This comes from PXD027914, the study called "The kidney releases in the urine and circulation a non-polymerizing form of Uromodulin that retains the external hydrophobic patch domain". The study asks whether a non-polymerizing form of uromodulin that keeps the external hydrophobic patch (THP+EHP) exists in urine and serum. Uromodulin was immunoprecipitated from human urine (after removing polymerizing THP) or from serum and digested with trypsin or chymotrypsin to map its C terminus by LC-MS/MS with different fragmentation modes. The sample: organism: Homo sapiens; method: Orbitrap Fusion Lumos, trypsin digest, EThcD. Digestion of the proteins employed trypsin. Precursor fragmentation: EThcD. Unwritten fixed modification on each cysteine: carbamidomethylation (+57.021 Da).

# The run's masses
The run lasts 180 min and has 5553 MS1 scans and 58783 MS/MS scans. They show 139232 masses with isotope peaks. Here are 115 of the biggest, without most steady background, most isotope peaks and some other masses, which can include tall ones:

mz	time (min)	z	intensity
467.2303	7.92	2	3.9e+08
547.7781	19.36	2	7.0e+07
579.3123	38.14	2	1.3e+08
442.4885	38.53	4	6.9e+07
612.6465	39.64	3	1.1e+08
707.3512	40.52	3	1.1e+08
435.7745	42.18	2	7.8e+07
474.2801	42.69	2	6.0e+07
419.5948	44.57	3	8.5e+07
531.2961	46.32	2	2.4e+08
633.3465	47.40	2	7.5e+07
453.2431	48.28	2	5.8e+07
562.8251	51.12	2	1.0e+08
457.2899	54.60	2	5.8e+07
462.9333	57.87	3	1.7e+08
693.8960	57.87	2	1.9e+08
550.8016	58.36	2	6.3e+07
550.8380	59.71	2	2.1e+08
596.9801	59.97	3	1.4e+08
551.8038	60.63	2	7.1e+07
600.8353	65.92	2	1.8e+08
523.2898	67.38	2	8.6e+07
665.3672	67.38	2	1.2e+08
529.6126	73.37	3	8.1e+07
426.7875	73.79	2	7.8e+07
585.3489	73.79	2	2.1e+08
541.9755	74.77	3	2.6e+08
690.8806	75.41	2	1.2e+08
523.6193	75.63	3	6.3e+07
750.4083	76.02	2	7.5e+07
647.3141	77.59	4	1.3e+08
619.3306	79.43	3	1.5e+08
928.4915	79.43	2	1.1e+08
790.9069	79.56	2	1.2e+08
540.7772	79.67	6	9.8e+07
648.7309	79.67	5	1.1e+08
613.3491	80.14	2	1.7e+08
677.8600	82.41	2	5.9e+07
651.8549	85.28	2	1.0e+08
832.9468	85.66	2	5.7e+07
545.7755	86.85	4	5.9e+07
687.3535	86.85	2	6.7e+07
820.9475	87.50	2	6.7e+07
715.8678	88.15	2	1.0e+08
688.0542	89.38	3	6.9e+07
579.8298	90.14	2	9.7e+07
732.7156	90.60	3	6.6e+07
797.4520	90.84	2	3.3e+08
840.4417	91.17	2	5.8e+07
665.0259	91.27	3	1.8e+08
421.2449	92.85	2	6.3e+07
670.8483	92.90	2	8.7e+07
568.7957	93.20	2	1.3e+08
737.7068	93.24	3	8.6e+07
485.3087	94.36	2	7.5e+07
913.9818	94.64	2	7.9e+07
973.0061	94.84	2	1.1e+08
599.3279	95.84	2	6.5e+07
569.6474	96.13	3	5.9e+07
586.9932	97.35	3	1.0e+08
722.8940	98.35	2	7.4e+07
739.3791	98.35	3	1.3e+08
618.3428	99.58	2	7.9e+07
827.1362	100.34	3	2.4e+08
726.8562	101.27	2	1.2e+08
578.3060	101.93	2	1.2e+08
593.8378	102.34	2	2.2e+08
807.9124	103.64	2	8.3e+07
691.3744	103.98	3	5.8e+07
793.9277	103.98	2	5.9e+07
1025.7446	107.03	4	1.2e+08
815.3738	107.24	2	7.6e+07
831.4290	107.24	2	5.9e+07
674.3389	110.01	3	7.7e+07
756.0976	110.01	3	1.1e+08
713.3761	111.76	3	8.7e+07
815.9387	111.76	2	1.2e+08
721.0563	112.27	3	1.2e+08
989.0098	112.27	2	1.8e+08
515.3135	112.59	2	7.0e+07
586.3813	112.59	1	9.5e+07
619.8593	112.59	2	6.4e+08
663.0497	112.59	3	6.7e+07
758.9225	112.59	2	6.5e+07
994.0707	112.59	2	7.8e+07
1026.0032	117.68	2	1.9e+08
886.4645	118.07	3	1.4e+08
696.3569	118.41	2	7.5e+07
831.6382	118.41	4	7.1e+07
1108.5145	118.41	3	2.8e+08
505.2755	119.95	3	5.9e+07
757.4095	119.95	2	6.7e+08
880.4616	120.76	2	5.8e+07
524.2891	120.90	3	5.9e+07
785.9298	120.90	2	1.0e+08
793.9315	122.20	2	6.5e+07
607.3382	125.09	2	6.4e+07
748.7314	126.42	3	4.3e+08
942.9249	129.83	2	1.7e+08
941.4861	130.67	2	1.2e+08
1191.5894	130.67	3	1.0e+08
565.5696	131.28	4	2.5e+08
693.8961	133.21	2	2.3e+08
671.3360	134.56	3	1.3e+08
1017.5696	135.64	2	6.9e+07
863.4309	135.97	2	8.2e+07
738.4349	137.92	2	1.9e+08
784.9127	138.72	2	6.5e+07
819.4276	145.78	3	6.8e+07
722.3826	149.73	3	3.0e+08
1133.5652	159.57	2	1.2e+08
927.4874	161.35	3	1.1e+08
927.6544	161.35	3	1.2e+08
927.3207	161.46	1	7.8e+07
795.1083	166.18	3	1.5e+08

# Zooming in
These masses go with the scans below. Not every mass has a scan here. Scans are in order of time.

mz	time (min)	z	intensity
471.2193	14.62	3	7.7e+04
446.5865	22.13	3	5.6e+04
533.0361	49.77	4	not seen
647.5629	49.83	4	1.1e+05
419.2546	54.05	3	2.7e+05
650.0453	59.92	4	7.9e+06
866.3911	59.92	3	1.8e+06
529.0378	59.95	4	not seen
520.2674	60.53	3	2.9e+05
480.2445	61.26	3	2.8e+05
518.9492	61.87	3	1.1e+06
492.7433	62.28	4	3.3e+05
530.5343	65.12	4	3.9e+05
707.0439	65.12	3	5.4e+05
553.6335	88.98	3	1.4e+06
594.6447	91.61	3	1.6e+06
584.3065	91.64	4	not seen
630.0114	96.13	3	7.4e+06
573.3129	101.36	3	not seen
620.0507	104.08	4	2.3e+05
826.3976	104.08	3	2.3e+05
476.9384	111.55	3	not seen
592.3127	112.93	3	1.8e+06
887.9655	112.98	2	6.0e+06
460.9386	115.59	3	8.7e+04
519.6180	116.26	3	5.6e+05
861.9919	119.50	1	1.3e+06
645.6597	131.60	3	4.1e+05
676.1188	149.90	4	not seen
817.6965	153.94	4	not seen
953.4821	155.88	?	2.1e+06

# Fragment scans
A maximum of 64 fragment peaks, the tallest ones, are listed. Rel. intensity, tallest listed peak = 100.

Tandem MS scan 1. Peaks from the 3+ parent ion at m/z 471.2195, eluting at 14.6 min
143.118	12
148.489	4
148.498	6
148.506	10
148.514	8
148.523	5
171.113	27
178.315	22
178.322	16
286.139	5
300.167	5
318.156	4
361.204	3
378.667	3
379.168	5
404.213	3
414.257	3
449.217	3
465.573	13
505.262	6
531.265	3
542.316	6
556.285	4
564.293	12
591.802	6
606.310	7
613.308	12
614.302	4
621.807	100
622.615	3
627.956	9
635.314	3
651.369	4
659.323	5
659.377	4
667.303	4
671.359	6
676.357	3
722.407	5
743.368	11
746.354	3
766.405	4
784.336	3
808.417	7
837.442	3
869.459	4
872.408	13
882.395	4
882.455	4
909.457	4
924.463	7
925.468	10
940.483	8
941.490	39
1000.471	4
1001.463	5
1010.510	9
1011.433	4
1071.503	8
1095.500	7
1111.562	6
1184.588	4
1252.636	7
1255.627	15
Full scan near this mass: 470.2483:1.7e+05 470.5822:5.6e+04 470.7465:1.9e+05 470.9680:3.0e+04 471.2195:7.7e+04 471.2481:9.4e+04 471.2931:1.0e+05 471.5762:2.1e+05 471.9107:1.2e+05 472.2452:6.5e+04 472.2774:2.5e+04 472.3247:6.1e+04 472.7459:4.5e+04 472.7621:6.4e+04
What each peak is:
m/z 318.156: c2
m/z 531.265: z4
m/z 659.323: z5
m/z 667.303: c5
m/z 746.354: z6
m/z 882.395: c7
m/z 1011.433: c8
m/z 1095.500: z9
Best candidate: HYAMFSQEDKR
Assignment confidence: 90%
Lower-ranked matches: n/a

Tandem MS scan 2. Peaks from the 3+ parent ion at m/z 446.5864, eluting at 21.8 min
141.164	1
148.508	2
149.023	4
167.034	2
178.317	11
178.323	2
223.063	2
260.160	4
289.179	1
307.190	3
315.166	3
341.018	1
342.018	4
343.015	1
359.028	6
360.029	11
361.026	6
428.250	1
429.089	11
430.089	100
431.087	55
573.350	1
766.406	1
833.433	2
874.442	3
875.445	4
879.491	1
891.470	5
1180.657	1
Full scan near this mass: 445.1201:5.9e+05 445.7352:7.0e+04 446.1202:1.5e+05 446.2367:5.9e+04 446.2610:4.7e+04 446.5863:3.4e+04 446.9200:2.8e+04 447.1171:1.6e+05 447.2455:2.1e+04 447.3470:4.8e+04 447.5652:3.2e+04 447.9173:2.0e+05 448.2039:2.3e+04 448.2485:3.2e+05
What each peak is:
m/z 573.350: c4
m/z 766.406: z7
m/z 879.491: z8
m/z 1180.657: c10
Best candidate: KQWLAGHLQTR
Assignment confidence: 90%
Lower-ranked matches: n/a

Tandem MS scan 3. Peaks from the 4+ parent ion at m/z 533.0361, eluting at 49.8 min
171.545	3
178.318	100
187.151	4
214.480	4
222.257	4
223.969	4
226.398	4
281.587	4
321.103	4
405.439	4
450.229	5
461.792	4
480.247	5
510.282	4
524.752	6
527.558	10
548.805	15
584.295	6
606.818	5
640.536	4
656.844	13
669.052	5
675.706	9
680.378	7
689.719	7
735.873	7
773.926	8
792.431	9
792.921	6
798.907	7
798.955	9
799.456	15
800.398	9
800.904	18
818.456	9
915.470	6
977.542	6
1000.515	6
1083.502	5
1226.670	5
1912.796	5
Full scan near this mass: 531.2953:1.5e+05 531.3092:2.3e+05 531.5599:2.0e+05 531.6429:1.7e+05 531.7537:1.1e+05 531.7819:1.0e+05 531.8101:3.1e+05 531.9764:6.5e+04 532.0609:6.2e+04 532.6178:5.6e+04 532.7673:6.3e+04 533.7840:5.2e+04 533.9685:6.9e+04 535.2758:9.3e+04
What each peak is:
m/z 548.805: c9^2+
m/z 584.295: c5
m/z 656.844: c11^2+
m/z 735.873: c13^2+
m/z 773.926: z14^2+
m/z 792.431: c14^2+
m/z 818.456: z8
m/z 915.470: c16^2+
m/z 1000.515: c18^2+
Best candidate: CGIVHRLDKDTTGLM[Oxidation]VVAK
Assignment confidence: 90%
Lower-ranked matches: n/a

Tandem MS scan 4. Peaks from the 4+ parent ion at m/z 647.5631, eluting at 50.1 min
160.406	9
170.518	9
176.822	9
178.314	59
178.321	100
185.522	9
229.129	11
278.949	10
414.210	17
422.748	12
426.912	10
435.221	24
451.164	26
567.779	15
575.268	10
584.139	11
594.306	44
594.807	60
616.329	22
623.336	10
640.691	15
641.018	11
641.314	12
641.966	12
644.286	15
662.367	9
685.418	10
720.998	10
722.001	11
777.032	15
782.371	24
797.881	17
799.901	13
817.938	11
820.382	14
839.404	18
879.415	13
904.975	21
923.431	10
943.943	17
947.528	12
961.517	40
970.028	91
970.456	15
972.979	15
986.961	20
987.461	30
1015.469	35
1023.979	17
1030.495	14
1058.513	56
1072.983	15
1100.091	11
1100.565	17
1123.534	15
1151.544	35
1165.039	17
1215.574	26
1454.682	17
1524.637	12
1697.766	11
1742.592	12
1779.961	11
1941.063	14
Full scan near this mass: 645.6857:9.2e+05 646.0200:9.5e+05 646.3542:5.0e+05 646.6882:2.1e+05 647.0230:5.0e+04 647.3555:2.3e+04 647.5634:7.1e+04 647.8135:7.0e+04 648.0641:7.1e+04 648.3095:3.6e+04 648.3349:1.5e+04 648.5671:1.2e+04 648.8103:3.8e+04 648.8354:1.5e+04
What each peak is:
m/z 435.221: z8^2+
m/z 567.779: z11^2+
m/z 616.329: c6
m/z 641.314: z12^2+
m/z 644.286: z6
m/z 720.998: y20^3+
m/z 777.032: z22^3+
m/z 782.371: y22^3+
m/z 797.881: z15^2+
m/z 879.415: z16^2+
m/z 972.979: c18^2+
m/z 986.961: z18^2+
m/z 987.461: z18^2+ M+1
m/z 1015.469: z19^2+
m/z 1058.513: c20^2+
m/z 1072.983: z20^2+
m/z 1151.544: c22^2+
m/z 1165.039: z22^2+
m/z 1215.574: c23^2+
m/z 1454.682: c13
Best candidate: LELADGSQYQGQFAHGKPNGEGQR
Assignment confidence: 99%
Lower-ranked matches: n/a

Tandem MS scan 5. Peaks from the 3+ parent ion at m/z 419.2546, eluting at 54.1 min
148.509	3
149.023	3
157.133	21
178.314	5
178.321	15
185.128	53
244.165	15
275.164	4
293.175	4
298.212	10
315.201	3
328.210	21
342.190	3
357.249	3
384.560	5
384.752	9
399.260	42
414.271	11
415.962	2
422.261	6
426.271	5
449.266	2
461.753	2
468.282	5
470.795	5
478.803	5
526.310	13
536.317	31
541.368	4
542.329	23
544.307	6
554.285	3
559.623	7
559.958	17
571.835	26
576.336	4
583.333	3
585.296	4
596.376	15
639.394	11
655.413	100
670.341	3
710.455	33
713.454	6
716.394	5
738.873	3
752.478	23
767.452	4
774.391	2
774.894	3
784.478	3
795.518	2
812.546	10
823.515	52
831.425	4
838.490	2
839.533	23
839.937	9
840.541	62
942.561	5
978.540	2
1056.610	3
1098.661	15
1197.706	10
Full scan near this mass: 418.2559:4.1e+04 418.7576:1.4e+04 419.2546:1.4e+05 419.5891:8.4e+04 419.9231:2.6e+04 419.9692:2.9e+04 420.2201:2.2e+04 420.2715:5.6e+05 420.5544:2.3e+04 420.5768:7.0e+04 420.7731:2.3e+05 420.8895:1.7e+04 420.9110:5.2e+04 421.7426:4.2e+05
What each peak is:
m/z 157.133: a2
m/z 185.128: b2
m/z 315.201: z2
m/z 399.260: internal ATLI
m/z 422.261: y7^2+
m/z 470.795: z8^2+
m/z 478.803: y8^2+
m/z 536.317: y9^2+
m/z 541.368: z4
m/z 544.307: c5
m/z 571.835: y10^2+
m/z 713.454: z6
m/z 716.394: c7
m/z 942.561: c9
m/z 1056.610: z9+1
m/z 1098.661: c10
Best candidate: IADLNATLIRR
Assignment confidence: 99%
Lower-ranked matches: n/a

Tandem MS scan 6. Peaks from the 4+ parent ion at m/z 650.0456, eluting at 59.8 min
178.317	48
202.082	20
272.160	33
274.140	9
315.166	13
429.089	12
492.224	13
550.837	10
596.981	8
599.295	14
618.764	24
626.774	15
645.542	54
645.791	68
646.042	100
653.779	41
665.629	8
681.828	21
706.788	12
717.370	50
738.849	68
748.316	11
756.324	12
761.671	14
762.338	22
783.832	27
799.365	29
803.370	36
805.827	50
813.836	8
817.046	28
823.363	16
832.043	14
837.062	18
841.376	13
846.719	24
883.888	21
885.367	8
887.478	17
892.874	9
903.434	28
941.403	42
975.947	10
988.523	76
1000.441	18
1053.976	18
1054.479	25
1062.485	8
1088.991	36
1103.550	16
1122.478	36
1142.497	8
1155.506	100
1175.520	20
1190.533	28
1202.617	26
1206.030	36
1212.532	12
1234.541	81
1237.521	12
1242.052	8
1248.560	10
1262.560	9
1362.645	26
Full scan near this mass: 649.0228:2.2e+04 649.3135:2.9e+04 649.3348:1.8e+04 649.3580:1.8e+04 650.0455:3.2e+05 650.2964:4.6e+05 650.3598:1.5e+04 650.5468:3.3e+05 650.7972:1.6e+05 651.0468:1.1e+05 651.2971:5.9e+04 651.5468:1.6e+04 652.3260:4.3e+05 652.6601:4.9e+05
What each peak is:
m/z 202.082: b2
m/z 272.160: internal LGT
m/z 315.166: b3
m/z 492.224: c4
m/z 599.295: z5
m/z 618.764: z10^2+
m/z 626.774: y10^2+
m/z 645.542: prec-18^4+
m/z 645.791: prec-17^4+
m/z 646.042: prec-17^4+ M+1
m/z 665.629: y17^3+
m/z 681.828: c12^2+
m/z 706.788: y11^2+
m/z 717.370: c6
m/z 738.849: c13^2+
m/z 748.316: z12^2+
m/z 756.324: y12^2+
m/z 761.671: y19^3+
m/z 799.365: y20^3+
m/z 803.370: c14^2+
m/z 805.827: z13^2+
m/z 813.836: y13^2+
m/z 823.363: c21^3+
m/z 832.043: z21^3+
m/z 887.478: c8
m/z 892.874: y15^2+
m/z 941.403: z16^2+
m/z 988.523: c9
m/z 1000.441: c17^2+
m/z 1053.976: z18^2+
m/z 1054.479: z18^2+ M+1
m/z 1103.550: c10
m/z 1122.478: z9
m/z 1155.506: c19^2+
m/z 1190.533: z20^2+
m/z 1202.617: c11
m/z 1206.030: c20^2+
m/z 1234.541: c21^2+
m/z 1237.521: z10+1
m/z 1362.645: c12
Best candidate: SNLCKPLGTDVCNECHPFYTGK
Assignment confidence: 99%
Lower-ranked matches: n/a

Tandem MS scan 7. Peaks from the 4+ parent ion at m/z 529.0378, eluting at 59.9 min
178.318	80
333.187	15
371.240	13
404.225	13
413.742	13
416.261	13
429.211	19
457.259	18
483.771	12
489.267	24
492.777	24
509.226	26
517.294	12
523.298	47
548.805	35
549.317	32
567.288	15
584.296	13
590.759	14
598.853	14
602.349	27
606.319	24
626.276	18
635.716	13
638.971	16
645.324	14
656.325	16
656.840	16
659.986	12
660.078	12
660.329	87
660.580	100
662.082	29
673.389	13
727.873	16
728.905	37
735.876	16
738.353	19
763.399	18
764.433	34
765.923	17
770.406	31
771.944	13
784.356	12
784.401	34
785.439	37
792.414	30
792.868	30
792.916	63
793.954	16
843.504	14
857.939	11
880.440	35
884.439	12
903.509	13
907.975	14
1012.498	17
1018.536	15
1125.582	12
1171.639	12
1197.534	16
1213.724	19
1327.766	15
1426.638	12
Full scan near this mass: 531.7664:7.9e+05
Relative to scan 3, this peptide measures about 15.99 Da lighter. Recurring here: scan 3's c5, c9^2+, c11^2+, c13^2+ and c14^2+. Shifted by that mass, divided by the ion's charge: scan 3's z14^2+ to 765.923.
What each peak is:
m/z 548.805: c9^2+
m/z 584.296: c5
m/z 606.319: c10^2+
m/z 656.840: c11^2+
m/z 735.876: c13^2+
m/z 765.923: z14^2+
m/z 792.414: c14^2+
m/z 857.939: c15^2+
m/z 903.509: z9
m/z 1018.536: z10
Best candidate: CGIVHRLDKDTTGLMVVAK
Assignment confidence: 90%
Lower-ranked matches: n/a

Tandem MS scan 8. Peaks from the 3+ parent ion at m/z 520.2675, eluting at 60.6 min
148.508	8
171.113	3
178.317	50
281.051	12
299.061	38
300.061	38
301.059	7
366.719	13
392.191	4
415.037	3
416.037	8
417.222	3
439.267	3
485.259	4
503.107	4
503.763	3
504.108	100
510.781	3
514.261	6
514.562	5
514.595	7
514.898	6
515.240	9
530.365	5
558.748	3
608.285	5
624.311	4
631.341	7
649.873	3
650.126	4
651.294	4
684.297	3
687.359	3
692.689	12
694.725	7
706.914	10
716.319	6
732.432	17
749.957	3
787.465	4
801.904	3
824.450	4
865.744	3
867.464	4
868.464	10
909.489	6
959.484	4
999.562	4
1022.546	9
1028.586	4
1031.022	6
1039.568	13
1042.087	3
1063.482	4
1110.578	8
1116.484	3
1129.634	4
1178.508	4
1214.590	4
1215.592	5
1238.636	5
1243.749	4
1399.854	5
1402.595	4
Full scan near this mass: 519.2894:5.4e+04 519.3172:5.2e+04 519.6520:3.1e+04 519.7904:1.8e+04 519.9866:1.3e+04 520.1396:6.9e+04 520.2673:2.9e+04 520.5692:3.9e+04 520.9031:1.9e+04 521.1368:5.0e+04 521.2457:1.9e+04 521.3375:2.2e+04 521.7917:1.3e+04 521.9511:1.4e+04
What each peak is:
m/z 514.261: prec-18^3+
m/z 514.595: prec-17^3+
m/z 608.285: z5
m/z 624.311: y5
m/z 824.450: c7
m/z 1110.578: c10
m/z 1214.590: z10
m/z 1215.592: z10+1
m/z 1238.636: c11
Best candidate: QISTIYTQASQYR
Assignment confidence: 90%
Lower-ranked matches: n/a

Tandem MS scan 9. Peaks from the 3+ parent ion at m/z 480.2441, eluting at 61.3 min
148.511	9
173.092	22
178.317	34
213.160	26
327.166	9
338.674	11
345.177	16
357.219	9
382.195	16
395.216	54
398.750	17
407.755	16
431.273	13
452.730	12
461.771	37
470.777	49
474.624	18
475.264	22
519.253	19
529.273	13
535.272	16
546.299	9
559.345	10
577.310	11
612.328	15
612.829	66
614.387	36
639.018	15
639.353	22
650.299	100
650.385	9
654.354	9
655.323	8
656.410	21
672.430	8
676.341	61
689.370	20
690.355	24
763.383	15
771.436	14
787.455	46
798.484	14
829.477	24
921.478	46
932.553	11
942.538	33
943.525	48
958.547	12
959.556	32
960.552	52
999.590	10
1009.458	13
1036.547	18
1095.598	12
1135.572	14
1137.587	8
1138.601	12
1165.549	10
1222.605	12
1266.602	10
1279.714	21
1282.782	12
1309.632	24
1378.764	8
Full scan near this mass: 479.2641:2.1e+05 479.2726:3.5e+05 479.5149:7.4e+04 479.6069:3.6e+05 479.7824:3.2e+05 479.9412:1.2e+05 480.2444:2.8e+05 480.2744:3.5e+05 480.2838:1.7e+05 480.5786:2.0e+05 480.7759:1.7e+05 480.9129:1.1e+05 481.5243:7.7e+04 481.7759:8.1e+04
What each peak is:
m/z 338.674: b6^2+
m/z 382.195: y7^2+
m/z 395.216: b7^2+
m/z 431.273: c4
m/z 452.730: b8^2+
m/z 519.253: z5
m/z 529.273: b5
m/z 535.272: y5
m/z 546.299: c5
m/z 650.299: y6
m/z 655.323: c12^2+
m/z 676.341: b6
m/z 763.383: y7
m/z 921.478: c8
m/z 1009.458: z9
m/z 1135.572: c10
m/z 1165.549: z11
m/z 1222.605: c11
m/z 1266.602: z12
m/z 1309.632: c12
Best candidate: RTVGDFIDDVSSK
Assignment confidence: 99%
Lower-ranked matches: n/a

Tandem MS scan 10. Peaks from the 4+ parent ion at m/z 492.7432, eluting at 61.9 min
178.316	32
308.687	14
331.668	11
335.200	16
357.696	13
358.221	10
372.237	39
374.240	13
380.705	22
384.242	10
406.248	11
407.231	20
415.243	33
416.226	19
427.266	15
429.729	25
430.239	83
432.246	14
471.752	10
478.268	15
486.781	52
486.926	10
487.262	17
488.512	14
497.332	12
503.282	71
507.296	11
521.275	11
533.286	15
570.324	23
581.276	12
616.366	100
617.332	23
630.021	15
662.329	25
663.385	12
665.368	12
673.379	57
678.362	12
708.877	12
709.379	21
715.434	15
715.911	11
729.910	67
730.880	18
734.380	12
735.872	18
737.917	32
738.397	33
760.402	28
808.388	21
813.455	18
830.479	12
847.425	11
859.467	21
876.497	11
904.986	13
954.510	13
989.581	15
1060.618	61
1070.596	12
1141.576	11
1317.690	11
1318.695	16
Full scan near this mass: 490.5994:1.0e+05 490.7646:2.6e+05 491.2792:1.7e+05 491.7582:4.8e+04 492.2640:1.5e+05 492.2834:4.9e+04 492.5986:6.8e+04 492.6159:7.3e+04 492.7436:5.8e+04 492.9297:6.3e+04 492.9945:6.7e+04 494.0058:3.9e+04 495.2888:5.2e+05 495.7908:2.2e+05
What each peak is:
m/z 308.687: y6^2+
m/z 358.221: z4
m/z 374.240: y4
m/z 407.231: z9^2+
m/z 415.243: y9^2+
m/z 487.262: z5
m/z 503.282: y5
m/z 616.366: y6
m/z 730.880: y15-18^2+
m/z 813.455: z9
Best candidate: AMESAATGCFLGVGLELGGK
Assignment confidence: 75%
Lower-ranked matches: n/a
Further peaks fit a co-eluting peptide: KM[Oxidation]LTGVNVLADAVK, 3+, precursor 492.28. Ions: y4 432.246, y7 715.434, b7 760.402, b8 859.467

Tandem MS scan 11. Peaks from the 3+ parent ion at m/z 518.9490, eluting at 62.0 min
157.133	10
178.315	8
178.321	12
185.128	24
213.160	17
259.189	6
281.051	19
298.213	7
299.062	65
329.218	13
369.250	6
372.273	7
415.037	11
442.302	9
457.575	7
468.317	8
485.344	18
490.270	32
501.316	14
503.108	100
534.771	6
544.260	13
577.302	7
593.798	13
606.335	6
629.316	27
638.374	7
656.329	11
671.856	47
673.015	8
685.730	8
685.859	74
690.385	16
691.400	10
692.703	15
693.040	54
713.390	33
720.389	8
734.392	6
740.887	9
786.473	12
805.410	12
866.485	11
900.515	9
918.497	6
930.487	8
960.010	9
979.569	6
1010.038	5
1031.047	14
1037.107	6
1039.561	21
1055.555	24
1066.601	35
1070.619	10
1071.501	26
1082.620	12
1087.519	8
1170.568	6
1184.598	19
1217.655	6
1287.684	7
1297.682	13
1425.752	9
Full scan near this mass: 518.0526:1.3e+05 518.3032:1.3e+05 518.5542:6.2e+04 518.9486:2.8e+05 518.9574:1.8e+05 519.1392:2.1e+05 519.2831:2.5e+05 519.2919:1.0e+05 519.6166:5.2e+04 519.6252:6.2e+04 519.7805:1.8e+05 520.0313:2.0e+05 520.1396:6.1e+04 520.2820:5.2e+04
What each peak is:
m/z 157.133: a2
m/z 185.128: b2
m/z 298.213: b3
m/z 369.250: b4
m/z 457.575: y13^3+
m/z 468.317: b5
m/z 485.344: c5
m/z 544.260: y10^2+
m/z 593.798: y11^2+
m/z 629.316: y12^2+
m/z 656.329: z6
m/z 685.859: y13^2+
m/z 734.392: z14^2+
m/z 786.473: c8
m/z 900.515: c9
m/z 1070.619: c11
m/z 1071.501: z10
m/z 1087.519: y10
m/z 1170.568: z11
m/z 1217.655: c12
m/z 1287.684: c13-1
m/z 1425.752: c14
Best candidate: ALLAVATENLGM[Oxidation]AHK
Assignment confidence: 99%
Lower-ranked matches: n/a

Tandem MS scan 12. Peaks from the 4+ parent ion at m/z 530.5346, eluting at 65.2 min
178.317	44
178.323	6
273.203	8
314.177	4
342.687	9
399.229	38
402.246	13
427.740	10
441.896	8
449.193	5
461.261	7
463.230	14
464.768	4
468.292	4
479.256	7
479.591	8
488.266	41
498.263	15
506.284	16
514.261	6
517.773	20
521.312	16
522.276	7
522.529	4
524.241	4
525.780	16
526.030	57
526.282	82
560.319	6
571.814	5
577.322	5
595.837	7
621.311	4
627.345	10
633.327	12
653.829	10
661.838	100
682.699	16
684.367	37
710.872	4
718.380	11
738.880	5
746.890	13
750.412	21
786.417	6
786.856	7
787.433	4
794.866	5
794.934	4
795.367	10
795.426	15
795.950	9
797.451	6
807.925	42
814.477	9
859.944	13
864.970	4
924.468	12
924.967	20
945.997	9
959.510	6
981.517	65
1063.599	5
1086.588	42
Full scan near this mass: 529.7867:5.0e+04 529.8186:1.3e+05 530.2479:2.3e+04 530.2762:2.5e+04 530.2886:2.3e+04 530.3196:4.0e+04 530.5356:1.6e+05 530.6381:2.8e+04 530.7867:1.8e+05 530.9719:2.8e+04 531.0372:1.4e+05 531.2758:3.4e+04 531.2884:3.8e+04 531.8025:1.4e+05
What each peak is:
m/z 273.203: c2
m/z 314.177: b5^2+
m/z 342.687: b6^2+
m/z 399.229: b7^2+
m/z 402.246: c3
m/z 427.740: b8^2+
m/z 461.261: y8^2+
m/z 479.256: y13^3+
m/z 479.591: y13^3+ M+1
m/z 498.263: y14^3+
m/z 506.284: z4
m/z 514.261: b4
m/z 517.773: z9^2+
m/z 525.780: y9^2+
m/z 526.030: prec-18^4+
m/z 526.282: prec-17^4+
m/z 621.311: z5
m/z 627.345: b5
m/z 633.327: y11^2+
m/z 653.829: z12^2+
m/z 661.838: y12^2+
m/z 684.367: b6
m/z 718.380: y13^2+
m/z 738.880: z14^2+
m/z 746.890: y14^2+
m/z 750.412: c14^2+
m/z 795.426: z15^2+
m/z 797.451: b7
m/z 807.925: c15^2+
m/z 814.477: c7
m/z 859.944: z16^2+
m/z 924.468: z17^2+
m/z 924.967: z17^2+ M+1
m/z 945.997: c17^2+
m/z 981.517: c18^2+
m/z 1086.588: c10
Best candidate: RVEELGIGTNEGVKDLYAR
Assignment confidence: 99%
Lower-ranked matches: n/a

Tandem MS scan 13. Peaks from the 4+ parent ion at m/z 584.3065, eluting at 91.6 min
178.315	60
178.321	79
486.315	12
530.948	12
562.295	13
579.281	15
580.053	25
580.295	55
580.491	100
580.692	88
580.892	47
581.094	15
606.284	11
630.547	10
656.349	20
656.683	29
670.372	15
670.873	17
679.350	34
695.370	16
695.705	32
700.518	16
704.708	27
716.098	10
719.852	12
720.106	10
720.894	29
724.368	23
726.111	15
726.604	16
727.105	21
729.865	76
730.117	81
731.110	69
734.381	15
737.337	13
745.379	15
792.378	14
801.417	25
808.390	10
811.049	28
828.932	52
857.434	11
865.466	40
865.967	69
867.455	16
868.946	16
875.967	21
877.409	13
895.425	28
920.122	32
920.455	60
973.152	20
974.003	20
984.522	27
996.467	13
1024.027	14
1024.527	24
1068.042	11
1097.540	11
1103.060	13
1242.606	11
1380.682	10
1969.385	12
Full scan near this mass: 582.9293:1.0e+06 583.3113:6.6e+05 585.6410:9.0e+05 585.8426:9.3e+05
What each peak is:
m/z 606.284: z6
m/z 656.349: z18^3+
m/z 656.683: z18^3+ M+1
m/z 670.372: z12^2+
m/z 670.873: z12^2+ M+1
m/z 679.350: c6
m/z 695.370: y19^3+
m/z 695.705: y19^3+ M+1
m/z 720.894: z13^2+
m/z 734.381: z7
m/z 801.417: c14^2+
m/z 808.390: c7
m/z 828.932: z15^2+
m/z 857.434: z16^2+
m/z 895.425: c8
m/z 996.467: c9
m/z 1024.027: c18^2+
m/z 1024.527: c18^2+ M+1
m/z 1103.060: c20^2+
m/z 1242.606: c11
Best candidate: SYTRPGESTVFVFLKDTTSAK
Assignment confidence: 99%
Lower-ranked matches: n/a

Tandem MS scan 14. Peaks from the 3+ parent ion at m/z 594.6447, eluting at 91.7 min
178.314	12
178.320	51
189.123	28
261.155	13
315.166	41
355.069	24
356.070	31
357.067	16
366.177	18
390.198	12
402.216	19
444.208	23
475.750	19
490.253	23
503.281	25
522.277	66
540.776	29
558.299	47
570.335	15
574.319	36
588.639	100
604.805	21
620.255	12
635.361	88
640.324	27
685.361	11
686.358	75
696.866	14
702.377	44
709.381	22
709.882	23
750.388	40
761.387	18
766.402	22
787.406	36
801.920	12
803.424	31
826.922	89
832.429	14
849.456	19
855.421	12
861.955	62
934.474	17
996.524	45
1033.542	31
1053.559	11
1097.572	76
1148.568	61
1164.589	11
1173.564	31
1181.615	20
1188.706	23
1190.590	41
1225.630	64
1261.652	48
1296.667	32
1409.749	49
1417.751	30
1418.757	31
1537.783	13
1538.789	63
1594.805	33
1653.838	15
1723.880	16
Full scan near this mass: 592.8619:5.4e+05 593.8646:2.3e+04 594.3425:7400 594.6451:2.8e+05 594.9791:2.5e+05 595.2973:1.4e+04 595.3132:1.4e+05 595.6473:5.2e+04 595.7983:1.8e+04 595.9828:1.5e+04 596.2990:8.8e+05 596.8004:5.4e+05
What each peak is:
m/z 189.123: z2+1
m/z 261.155: y3
m/z 366.177: c3
m/z 390.198: y4
m/z 402.216: y8^2+
m/z 475.750: y9^2+
m/z 490.253: b8^2+
m/z 503.281: y5
m/z 522.277: c4
m/z 540.776: b9^2+
m/z 558.299: z6
m/z 574.319: y6
m/z 588.639: prec-18^3+
m/z 604.805: b10^2+
m/z 635.361: c5
m/z 640.324: b11^2+
m/z 686.358: z7
m/z 696.866: b12^2+
m/z 702.377: y7
m/z 709.381: z13^2+
m/z 709.882: z13^2+ M+1
m/z 750.388: c6
m/z 761.387: b13^2+
m/z 766.402: z14^2+
m/z 787.406: z8
m/z 801.920: z15^2+
m/z 803.424: y8
m/z 826.922: c15^2+
m/z 832.429: b7
m/z 849.456: c7
m/z 934.474: z9
m/z 996.524: c8
m/z 1033.542: z10
m/z 1097.572: c9
m/z 1148.568: z11
m/z 1164.589: y11
m/z 1190.590: b10-18
m/z 1225.630: c10
m/z 1261.652: z12
m/z 1296.667: c11
m/z 1409.749: c12
m/z 1417.751: z13
m/z 1418.757: z13+1
m/z 1537.783: c13-1
m/z 1538.789: c13
m/z 1594.805: c14-1
Best candidate: YANRLDVFTQALEGGK
Assignment confidence: 99%
Lower-ranked matches: n/a

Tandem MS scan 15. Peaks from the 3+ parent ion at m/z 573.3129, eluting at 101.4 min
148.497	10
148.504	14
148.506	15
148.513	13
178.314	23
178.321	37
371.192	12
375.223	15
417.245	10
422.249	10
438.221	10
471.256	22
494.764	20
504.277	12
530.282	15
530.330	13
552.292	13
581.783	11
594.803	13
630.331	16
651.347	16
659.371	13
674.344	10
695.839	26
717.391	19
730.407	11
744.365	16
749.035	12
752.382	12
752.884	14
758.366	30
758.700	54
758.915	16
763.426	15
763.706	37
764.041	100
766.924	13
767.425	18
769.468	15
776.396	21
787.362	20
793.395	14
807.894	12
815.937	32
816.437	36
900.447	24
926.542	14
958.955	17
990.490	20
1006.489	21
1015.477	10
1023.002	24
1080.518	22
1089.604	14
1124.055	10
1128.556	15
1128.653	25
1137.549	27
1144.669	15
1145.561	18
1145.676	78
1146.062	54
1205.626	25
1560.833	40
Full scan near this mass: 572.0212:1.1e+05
What each peak is:
m/z 417.245: y3
m/z 422.249: y7^2+
m/z 438.221: b8^2+
m/z 494.764: b9^2+
m/z 530.282: b10^2+
m/z 530.330: y4
m/z 594.803: b11^2+
m/z 630.331: c6
m/z 651.347: b12^2+
m/z 659.371: y5
m/z 717.391: y12^2+
m/z 730.407: y6
m/z 758.915: z13^2+
m/z 766.924: y13^2+
m/z 767.425: y13^2+ M+1
m/z 793.395: c7
m/z 815.937: z14^2+
m/z 816.437: z14^2+ M+1
m/z 926.542: z8
m/z 1089.604: z9
m/z 1205.626: c11
m/z 1560.833: c14
Best candidate: ANVGDRYVIAELLER
Assignment confidence: 99%
Lower-ranked matches: n/a

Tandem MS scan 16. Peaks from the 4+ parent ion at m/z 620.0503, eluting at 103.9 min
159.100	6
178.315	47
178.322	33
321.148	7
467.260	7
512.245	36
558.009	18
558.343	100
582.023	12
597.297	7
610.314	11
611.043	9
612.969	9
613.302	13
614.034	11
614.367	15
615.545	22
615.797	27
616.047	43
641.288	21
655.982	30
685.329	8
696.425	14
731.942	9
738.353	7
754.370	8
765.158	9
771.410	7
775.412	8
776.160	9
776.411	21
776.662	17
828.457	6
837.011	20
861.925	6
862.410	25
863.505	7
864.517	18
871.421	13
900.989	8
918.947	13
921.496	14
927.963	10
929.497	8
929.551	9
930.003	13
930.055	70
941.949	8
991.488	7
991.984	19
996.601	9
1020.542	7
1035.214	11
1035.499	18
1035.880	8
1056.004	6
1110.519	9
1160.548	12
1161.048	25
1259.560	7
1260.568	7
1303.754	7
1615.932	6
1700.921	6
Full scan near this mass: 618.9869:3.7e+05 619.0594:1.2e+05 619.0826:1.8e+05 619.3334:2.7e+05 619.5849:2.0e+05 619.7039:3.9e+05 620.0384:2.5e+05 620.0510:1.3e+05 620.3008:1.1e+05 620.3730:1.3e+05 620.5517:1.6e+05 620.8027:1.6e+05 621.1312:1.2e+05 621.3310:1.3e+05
What each peak is:
m/z 159.100: z1
m/z 321.148: y5^2+
m/z 512.245: y4
m/z 597.297: c5
m/z 610.314: c10^2+
m/z 612.969: b16^3+
m/z 613.302: b16^3+ M+1
m/z 615.545: prec-18^4+
m/z 615.797: prec-17^4+
m/z 616.047: prec-17^4+ M+1
m/z 641.288: y5
m/z 655.982: b17^3+
m/z 738.353: z6
m/z 754.370: y6
m/z 862.410: b15^2+
m/z 918.947: b16^2+
m/z 991.984: c17^2+
m/z 1035.499: c18^2+
m/z 1160.548: c20^2+
m/z 1161.048: c20^2+ M+1
m/z 1259.560: z11
m/z 1260.568: z11+1
Best candidate: VDHEVLMQHLFASTDLESSYR
Assignment confidence: 90%
Lower-ranked matches: n/a

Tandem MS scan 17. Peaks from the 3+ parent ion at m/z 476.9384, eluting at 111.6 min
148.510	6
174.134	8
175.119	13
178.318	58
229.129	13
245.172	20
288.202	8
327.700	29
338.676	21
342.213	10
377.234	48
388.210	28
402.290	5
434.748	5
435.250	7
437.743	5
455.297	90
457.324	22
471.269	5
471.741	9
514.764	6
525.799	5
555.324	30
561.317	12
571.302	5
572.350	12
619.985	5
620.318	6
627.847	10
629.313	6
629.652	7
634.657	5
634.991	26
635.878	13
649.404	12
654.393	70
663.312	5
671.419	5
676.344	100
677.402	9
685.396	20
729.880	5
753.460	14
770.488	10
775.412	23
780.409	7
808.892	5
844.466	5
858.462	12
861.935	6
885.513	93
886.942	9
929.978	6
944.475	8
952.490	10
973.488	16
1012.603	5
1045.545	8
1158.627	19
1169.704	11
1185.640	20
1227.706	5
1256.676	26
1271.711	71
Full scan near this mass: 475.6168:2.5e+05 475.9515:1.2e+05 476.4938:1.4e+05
What each peak is:
m/z 174.134: c1
m/z 175.119: y1
m/z 245.172: c2
m/z 288.202: y2
m/z 327.700: b6^2+
m/z 338.676: y5^2+
m/z 377.234: b7^2+
m/z 388.210: y6^2+
m/z 434.748: b8^2+
m/z 437.743: y7^2+
m/z 457.324: c4
m/z 514.764: b9^2+
m/z 555.324: b5
m/z 561.317: y4
m/z 571.302: b10^2+
m/z 572.350: c5
m/z 627.847: b11^2+
m/z 654.393: b6
m/z 671.419: c6
m/z 676.344: y5
m/z 753.460: b7
m/z 770.488: c7
m/z 775.412: y6
m/z 858.462: z7
m/z 885.513: c8
m/z 973.488: z8
m/z 1045.545: c9
m/z 1158.627: c10
m/z 1185.640: z10
m/z 1256.676: z11
m/z 1271.711: c11
Best candidate: RALVDVVDCLLR
Assignment confidence: 99%
Lower-ranked matches: n/a

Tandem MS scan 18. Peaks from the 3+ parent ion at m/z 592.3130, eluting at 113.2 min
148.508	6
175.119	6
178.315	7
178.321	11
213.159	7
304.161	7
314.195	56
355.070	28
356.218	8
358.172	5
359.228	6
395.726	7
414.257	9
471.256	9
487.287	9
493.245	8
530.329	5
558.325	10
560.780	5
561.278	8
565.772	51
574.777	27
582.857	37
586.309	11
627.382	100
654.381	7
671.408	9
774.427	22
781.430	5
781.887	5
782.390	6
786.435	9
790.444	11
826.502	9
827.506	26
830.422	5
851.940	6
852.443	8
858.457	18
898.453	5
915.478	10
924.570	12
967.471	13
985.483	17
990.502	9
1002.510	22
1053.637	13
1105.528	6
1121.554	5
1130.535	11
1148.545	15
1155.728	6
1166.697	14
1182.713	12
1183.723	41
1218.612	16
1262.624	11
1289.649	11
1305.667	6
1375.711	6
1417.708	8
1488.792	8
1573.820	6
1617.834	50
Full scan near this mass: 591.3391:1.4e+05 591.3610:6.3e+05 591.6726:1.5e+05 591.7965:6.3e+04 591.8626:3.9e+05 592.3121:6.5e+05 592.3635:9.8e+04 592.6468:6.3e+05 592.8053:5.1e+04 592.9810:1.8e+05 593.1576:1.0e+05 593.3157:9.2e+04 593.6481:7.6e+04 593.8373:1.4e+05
What each peak is:
m/z 175.119: y1
m/z 213.159: b2
m/z 304.161: y2
m/z 314.195: y5^2+
m/z 356.218: internal LLE
m/z 359.228: c3
m/z 395.726: y6^2+
m/z 487.287: c4
m/z 530.329: y4
m/z 558.325: c5
m/z 561.278: y9^2+
m/z 586.309: prec-18^3+
m/z 627.382: y5
m/z 654.381: b6
m/z 671.408: c6
m/z 774.427: z6
m/z 781.887: y13^2+
m/z 782.390: y13^2+ M+1
m/z 786.435: c7
m/z 790.444: y6
m/z 830.422: z14^2+
m/z 898.453: b8
m/z 915.478: c8
m/z 967.471: b9-18
m/z 985.483: b9
m/z 990.502: z8
m/z 1002.510: c9
m/z 1105.528: z9
m/z 1121.554: y9
m/z 1130.535: b10-18
m/z 1148.545: b10
m/z 1218.612: z10
m/z 1262.624: c11
m/z 1289.649: z11
m/z 1305.667: y11
m/z 1375.711: c12
m/z 1417.708: z12
m/z 1488.792: c13
m/z 1617.834: c14
Best candidate: VLEQALDESYPLLER
Assignment confidence: 99%
Lower-ranked matches: n/a

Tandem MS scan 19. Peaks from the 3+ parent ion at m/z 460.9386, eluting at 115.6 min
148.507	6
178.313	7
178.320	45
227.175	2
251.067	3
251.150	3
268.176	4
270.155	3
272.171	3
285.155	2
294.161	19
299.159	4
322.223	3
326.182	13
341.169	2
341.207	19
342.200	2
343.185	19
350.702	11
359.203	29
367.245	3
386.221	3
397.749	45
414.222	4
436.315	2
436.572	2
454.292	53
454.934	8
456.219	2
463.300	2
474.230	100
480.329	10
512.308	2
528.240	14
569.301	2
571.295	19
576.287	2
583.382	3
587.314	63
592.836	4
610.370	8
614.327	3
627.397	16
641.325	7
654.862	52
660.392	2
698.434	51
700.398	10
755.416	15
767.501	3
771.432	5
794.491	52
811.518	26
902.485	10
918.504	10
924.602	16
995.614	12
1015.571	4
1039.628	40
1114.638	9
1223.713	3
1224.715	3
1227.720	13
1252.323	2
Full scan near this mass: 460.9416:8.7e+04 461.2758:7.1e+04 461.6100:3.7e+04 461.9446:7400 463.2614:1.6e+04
What each peak is:
m/z 227.175: internal LL
m/z 251.150: b2
m/z 268.176: c2
m/z 272.171: y2
m/z 285.155: y5-18^2+
m/z 294.161: y5^2+
m/z 322.223: a3
m/z 341.207: b6^2+
m/z 342.200: internal LLD
m/z 343.185: z3
m/z 350.702: y6^2+
m/z 359.203: y3
m/z 367.245: c3
m/z 386.221: y7^2+
m/z 397.749: b7^2+
m/z 454.292: b8^2+
m/z 454.934: prec-18^3+
m/z 456.219: y4-18
m/z 463.300: b4
m/z 474.230: y4
m/z 480.329: c4
m/z 569.301: y5-18
m/z 571.295: z5
m/z 587.314: y5
m/z 610.370: b5
m/z 627.397: c5
m/z 698.434: c6
m/z 700.398: y6
m/z 755.416: z7
m/z 771.432: y7
m/z 794.491: b7
m/z 811.518: c7
m/z 902.485: z8
m/z 918.504: y8
m/z 924.602: c8
m/z 1015.571: z9
m/z 1039.628: c9
m/z 1114.638: z10
m/z 1223.713: c11
m/z 1224.715: c11 M+1
m/z 1227.720: z11
Best candidate: HLVIFALLDSPR
Assignment confidence: 99%
Lower-ranked matches: n/a

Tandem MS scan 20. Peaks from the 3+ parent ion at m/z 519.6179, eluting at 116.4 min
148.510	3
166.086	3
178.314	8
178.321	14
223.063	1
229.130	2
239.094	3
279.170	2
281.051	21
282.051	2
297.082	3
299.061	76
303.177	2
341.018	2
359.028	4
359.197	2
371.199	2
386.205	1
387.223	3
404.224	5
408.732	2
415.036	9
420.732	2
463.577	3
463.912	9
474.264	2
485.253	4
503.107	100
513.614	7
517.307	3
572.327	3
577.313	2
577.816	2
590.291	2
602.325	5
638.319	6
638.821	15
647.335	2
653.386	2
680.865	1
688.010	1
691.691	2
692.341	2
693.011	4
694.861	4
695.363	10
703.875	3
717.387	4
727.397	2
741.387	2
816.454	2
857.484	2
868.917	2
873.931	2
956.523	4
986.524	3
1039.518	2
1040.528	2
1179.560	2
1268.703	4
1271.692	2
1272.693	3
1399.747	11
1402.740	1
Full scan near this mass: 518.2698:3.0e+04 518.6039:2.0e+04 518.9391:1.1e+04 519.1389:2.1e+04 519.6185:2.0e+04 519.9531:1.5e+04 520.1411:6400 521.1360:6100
What each peak is:
m/z 303.177: y2
m/z 359.197: y6^2+
m/z 386.205: b4
m/z 404.224: y3
m/z 408.732: y7^2+
m/z 474.264: c5
m/z 513.614: prec-18^3+
m/z 517.307: y4
m/z 572.327: z5
m/z 577.313: y11-18^2+
m/z 577.816: y11-17^2+
m/z 602.325: c6
m/z 717.387: y6
m/z 727.397: z14^2+
m/z 741.387: b8
m/z 816.454: y7
m/z 857.484: c9
m/z 956.523: z9
m/z 986.524: c10
m/z 1040.528: b11
m/z 1268.703: z12
m/z 1271.692: c13
m/z 1272.693: c13 M+1
m/z 1399.747: c14
Best candidate: SANLAQGVVEALTQR
Assignment confidence: 99%
Lower-ranked matches: n/a

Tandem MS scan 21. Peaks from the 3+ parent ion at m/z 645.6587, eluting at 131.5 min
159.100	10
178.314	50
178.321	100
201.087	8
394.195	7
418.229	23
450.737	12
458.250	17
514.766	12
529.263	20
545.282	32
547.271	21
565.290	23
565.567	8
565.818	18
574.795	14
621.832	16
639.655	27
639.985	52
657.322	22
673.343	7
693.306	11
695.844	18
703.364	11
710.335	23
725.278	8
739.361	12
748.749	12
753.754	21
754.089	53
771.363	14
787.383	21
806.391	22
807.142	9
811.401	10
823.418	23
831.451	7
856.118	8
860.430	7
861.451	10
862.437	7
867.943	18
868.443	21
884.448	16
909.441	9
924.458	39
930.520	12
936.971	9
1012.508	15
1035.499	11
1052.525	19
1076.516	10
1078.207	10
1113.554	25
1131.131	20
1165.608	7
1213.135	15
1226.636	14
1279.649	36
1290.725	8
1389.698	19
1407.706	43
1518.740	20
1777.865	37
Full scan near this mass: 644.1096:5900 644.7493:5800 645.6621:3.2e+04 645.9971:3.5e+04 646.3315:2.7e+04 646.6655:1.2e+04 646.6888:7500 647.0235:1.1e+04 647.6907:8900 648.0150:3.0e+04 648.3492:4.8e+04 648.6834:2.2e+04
What each peak is:
m/z 159.100: z1
m/z 201.087: b2
m/z 394.195: y6^2+
m/z 418.229: c4
m/z 450.737: y7^2+
m/z 458.250: y3
m/z 514.766: y8^2+
m/z 529.263: z4
m/z 545.282: y4
m/z 547.271: c5
m/z 565.290: y9^2+
m/z 621.832: y10^2+
m/z 639.655: prec-18^3+
m/z 639.985: prec-17^3+
m/z 657.322: z5
m/z 673.343: y5
m/z 693.306: b6
m/z 703.364: y11^2+
m/z 710.335: c6
m/z 771.363: z6
m/z 787.383: y6
m/z 806.391: b7
m/z 811.401: y13^2+
m/z 823.418: c7
m/z 867.943: y14^2+
m/z 868.443: y14^2+ M+1
m/z 884.448: z7
m/z 924.458: c8
m/z 1012.508: z8
m/z 1035.499: b9
m/z 1052.525: c9
m/z 1113.554: z9
m/z 1165.608: c10
m/z 1226.636: z10
m/z 1279.649: c11
m/z 1389.698: z11
m/z 1407.706: c12
m/z 1518.740: z12
m/z 1777.865: c15
Best candidate: AELSEYLTQLNQSPWR
Assignment confidence: 99%
Lower-ranked matches: n/a

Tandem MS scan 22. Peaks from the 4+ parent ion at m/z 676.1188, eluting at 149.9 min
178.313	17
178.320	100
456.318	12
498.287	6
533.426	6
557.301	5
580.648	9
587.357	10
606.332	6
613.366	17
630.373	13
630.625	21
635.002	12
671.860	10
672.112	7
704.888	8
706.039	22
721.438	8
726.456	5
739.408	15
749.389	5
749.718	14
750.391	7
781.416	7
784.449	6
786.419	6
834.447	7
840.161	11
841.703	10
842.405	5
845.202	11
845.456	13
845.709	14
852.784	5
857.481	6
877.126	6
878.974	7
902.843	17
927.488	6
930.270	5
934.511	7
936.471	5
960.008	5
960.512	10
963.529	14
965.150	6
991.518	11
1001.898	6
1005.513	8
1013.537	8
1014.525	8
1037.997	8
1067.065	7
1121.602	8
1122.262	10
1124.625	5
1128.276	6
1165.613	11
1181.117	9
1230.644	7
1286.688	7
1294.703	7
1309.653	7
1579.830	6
What each peak is:
m/z 456.318: y4
m/z 587.357: y5
m/z 671.860: prec-17^4+
m/z 672.112: prec-17^4+ M+1
m/z 704.888: c13^2+
m/z 721.438: c6
m/z 749.389: b20^3+
m/z 749.718: b20^3+ M+1
m/z 784.449: z7
m/z 786.419: c14^2+
m/z 834.447: b15^2+
m/z 857.481: z23^3+
m/z 927.488: z17^2+
m/z 960.008: c17^2+
m/z 960.512: c17^2+ M+1
m/z 963.529: y8
m/z 991.518: z18^2+
m/z 1124.625: c10
m/z 1286.688: c23^2+
m/z 1294.703: z11
Best candidate: DLKLPHQAGFNLGYIAYNVMPVLK
Assignment confidence: 99%
Lower-ranked matches: n/a

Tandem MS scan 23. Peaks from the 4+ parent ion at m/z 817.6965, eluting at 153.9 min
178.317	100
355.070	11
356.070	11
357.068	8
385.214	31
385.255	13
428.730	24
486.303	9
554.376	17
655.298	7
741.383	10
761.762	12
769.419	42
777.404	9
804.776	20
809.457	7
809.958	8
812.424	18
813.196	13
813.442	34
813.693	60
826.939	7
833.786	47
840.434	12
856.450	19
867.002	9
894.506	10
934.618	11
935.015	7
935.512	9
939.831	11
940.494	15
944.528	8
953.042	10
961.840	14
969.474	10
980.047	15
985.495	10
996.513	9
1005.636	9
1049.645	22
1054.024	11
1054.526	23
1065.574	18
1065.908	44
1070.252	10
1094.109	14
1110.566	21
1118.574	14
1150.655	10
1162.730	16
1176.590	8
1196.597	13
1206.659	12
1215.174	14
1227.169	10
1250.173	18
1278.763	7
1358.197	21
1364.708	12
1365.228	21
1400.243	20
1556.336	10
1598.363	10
What each peak is:
m/z 385.214: y7^2+
m/z 385.255: y3
m/z 428.730: y8^2+
m/z 486.303: y4
m/z 554.376: c5
m/z 741.383: y14^2+
m/z 769.419: y7
m/z 813.196: prec-18^4+
m/z 813.442: prec-17^4+
m/z 813.693: prec-17^4+ M+1
m/z 840.434: z8
m/z 856.450: y8
m/z 867.002: c16^2+
m/z 934.618: c9
m/z 944.528: b18^2+
m/z 953.042: c18^2+
m/z 969.474: z9
m/z 980.047: b19^2+
m/z 985.495: y9
m/z 996.513: z19^2+
m/z 1049.645: c10
m/z 1054.024: z20^2+
m/z 1054.526: z20^2+ M+1
m/z 1065.574: z30^3+
m/z 1065.908: z30^3+ M+1
m/z 1094.109: c21^2+
m/z 1110.566: z21^2+
m/z 1118.574: y21^2+
m/z 1150.655: c22^2+
m/z 1162.730: c11
m/z 1196.597: z11
m/z 1206.659: b23^2+
m/z 1215.174: c23^2+
m/z 1250.173: b24^2+
m/z 1358.197: z26^2+
m/z 1400.243: c27^2+
Best candidate: GLPLRLPLGDLDEQVVATAPNLESPDATPLR
Assignment confidence: 99%
Lower-ranked matches: n/a

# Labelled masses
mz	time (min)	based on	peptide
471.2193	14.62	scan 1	HYAMFSQEDKR
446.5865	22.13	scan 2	KQWLAGHLQTR
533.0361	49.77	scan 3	CGIVHRLDKDTTGLM[Oxidation]VVAK
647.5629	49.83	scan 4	LELADGSQYQGQFAHGKPNGEGQR
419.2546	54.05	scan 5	IADLNATLIRR
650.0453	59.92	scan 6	SNLCKPLGTDVCNECHPFYTGK
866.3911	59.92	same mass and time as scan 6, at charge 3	SNLCKPLGTDVCNECHPFYTGK
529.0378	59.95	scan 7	CGIVHRLDKDTTGLMVVAK
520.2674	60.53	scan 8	QISTIYTQASQYR
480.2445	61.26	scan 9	RTVGDFIDDVSSK
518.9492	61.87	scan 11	ALLAVATENLGM[Oxidation]AHK
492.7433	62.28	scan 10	AMESAATGCFLGVGLELGGK (uncertain)
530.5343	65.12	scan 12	RVEELGIGTNEGVKDLYAR
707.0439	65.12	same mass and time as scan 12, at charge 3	RVEELGIGTNEGVKDLYAR
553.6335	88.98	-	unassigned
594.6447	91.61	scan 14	YANRLDVFTQALEGGK
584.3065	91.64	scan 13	SYTRPGESTVFVFLKDTTSAK
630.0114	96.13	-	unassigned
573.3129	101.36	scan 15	ANVGDRYVIAELLER
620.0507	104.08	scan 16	VDHEVLMQHLFASTDLESSYR
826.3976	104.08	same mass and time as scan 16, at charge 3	VDHEVLMQHLFASTDLESSYR
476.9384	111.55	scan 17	RALVDVVDCLLR
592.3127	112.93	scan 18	VLEQALDESYPLLER
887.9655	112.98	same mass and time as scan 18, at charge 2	VLEQALDESYPLLER
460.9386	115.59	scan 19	HLVIFALLDSPR
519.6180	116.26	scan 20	SANLAQGVVEALTQR
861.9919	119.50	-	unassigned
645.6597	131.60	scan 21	AELSEYLTQLNQSPWR
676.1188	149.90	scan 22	DLKLPHQAGFNLGYIAYNVMPVLK
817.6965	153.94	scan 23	GLPLRLPLGDLDEQVVATAPNLESPDATPLR
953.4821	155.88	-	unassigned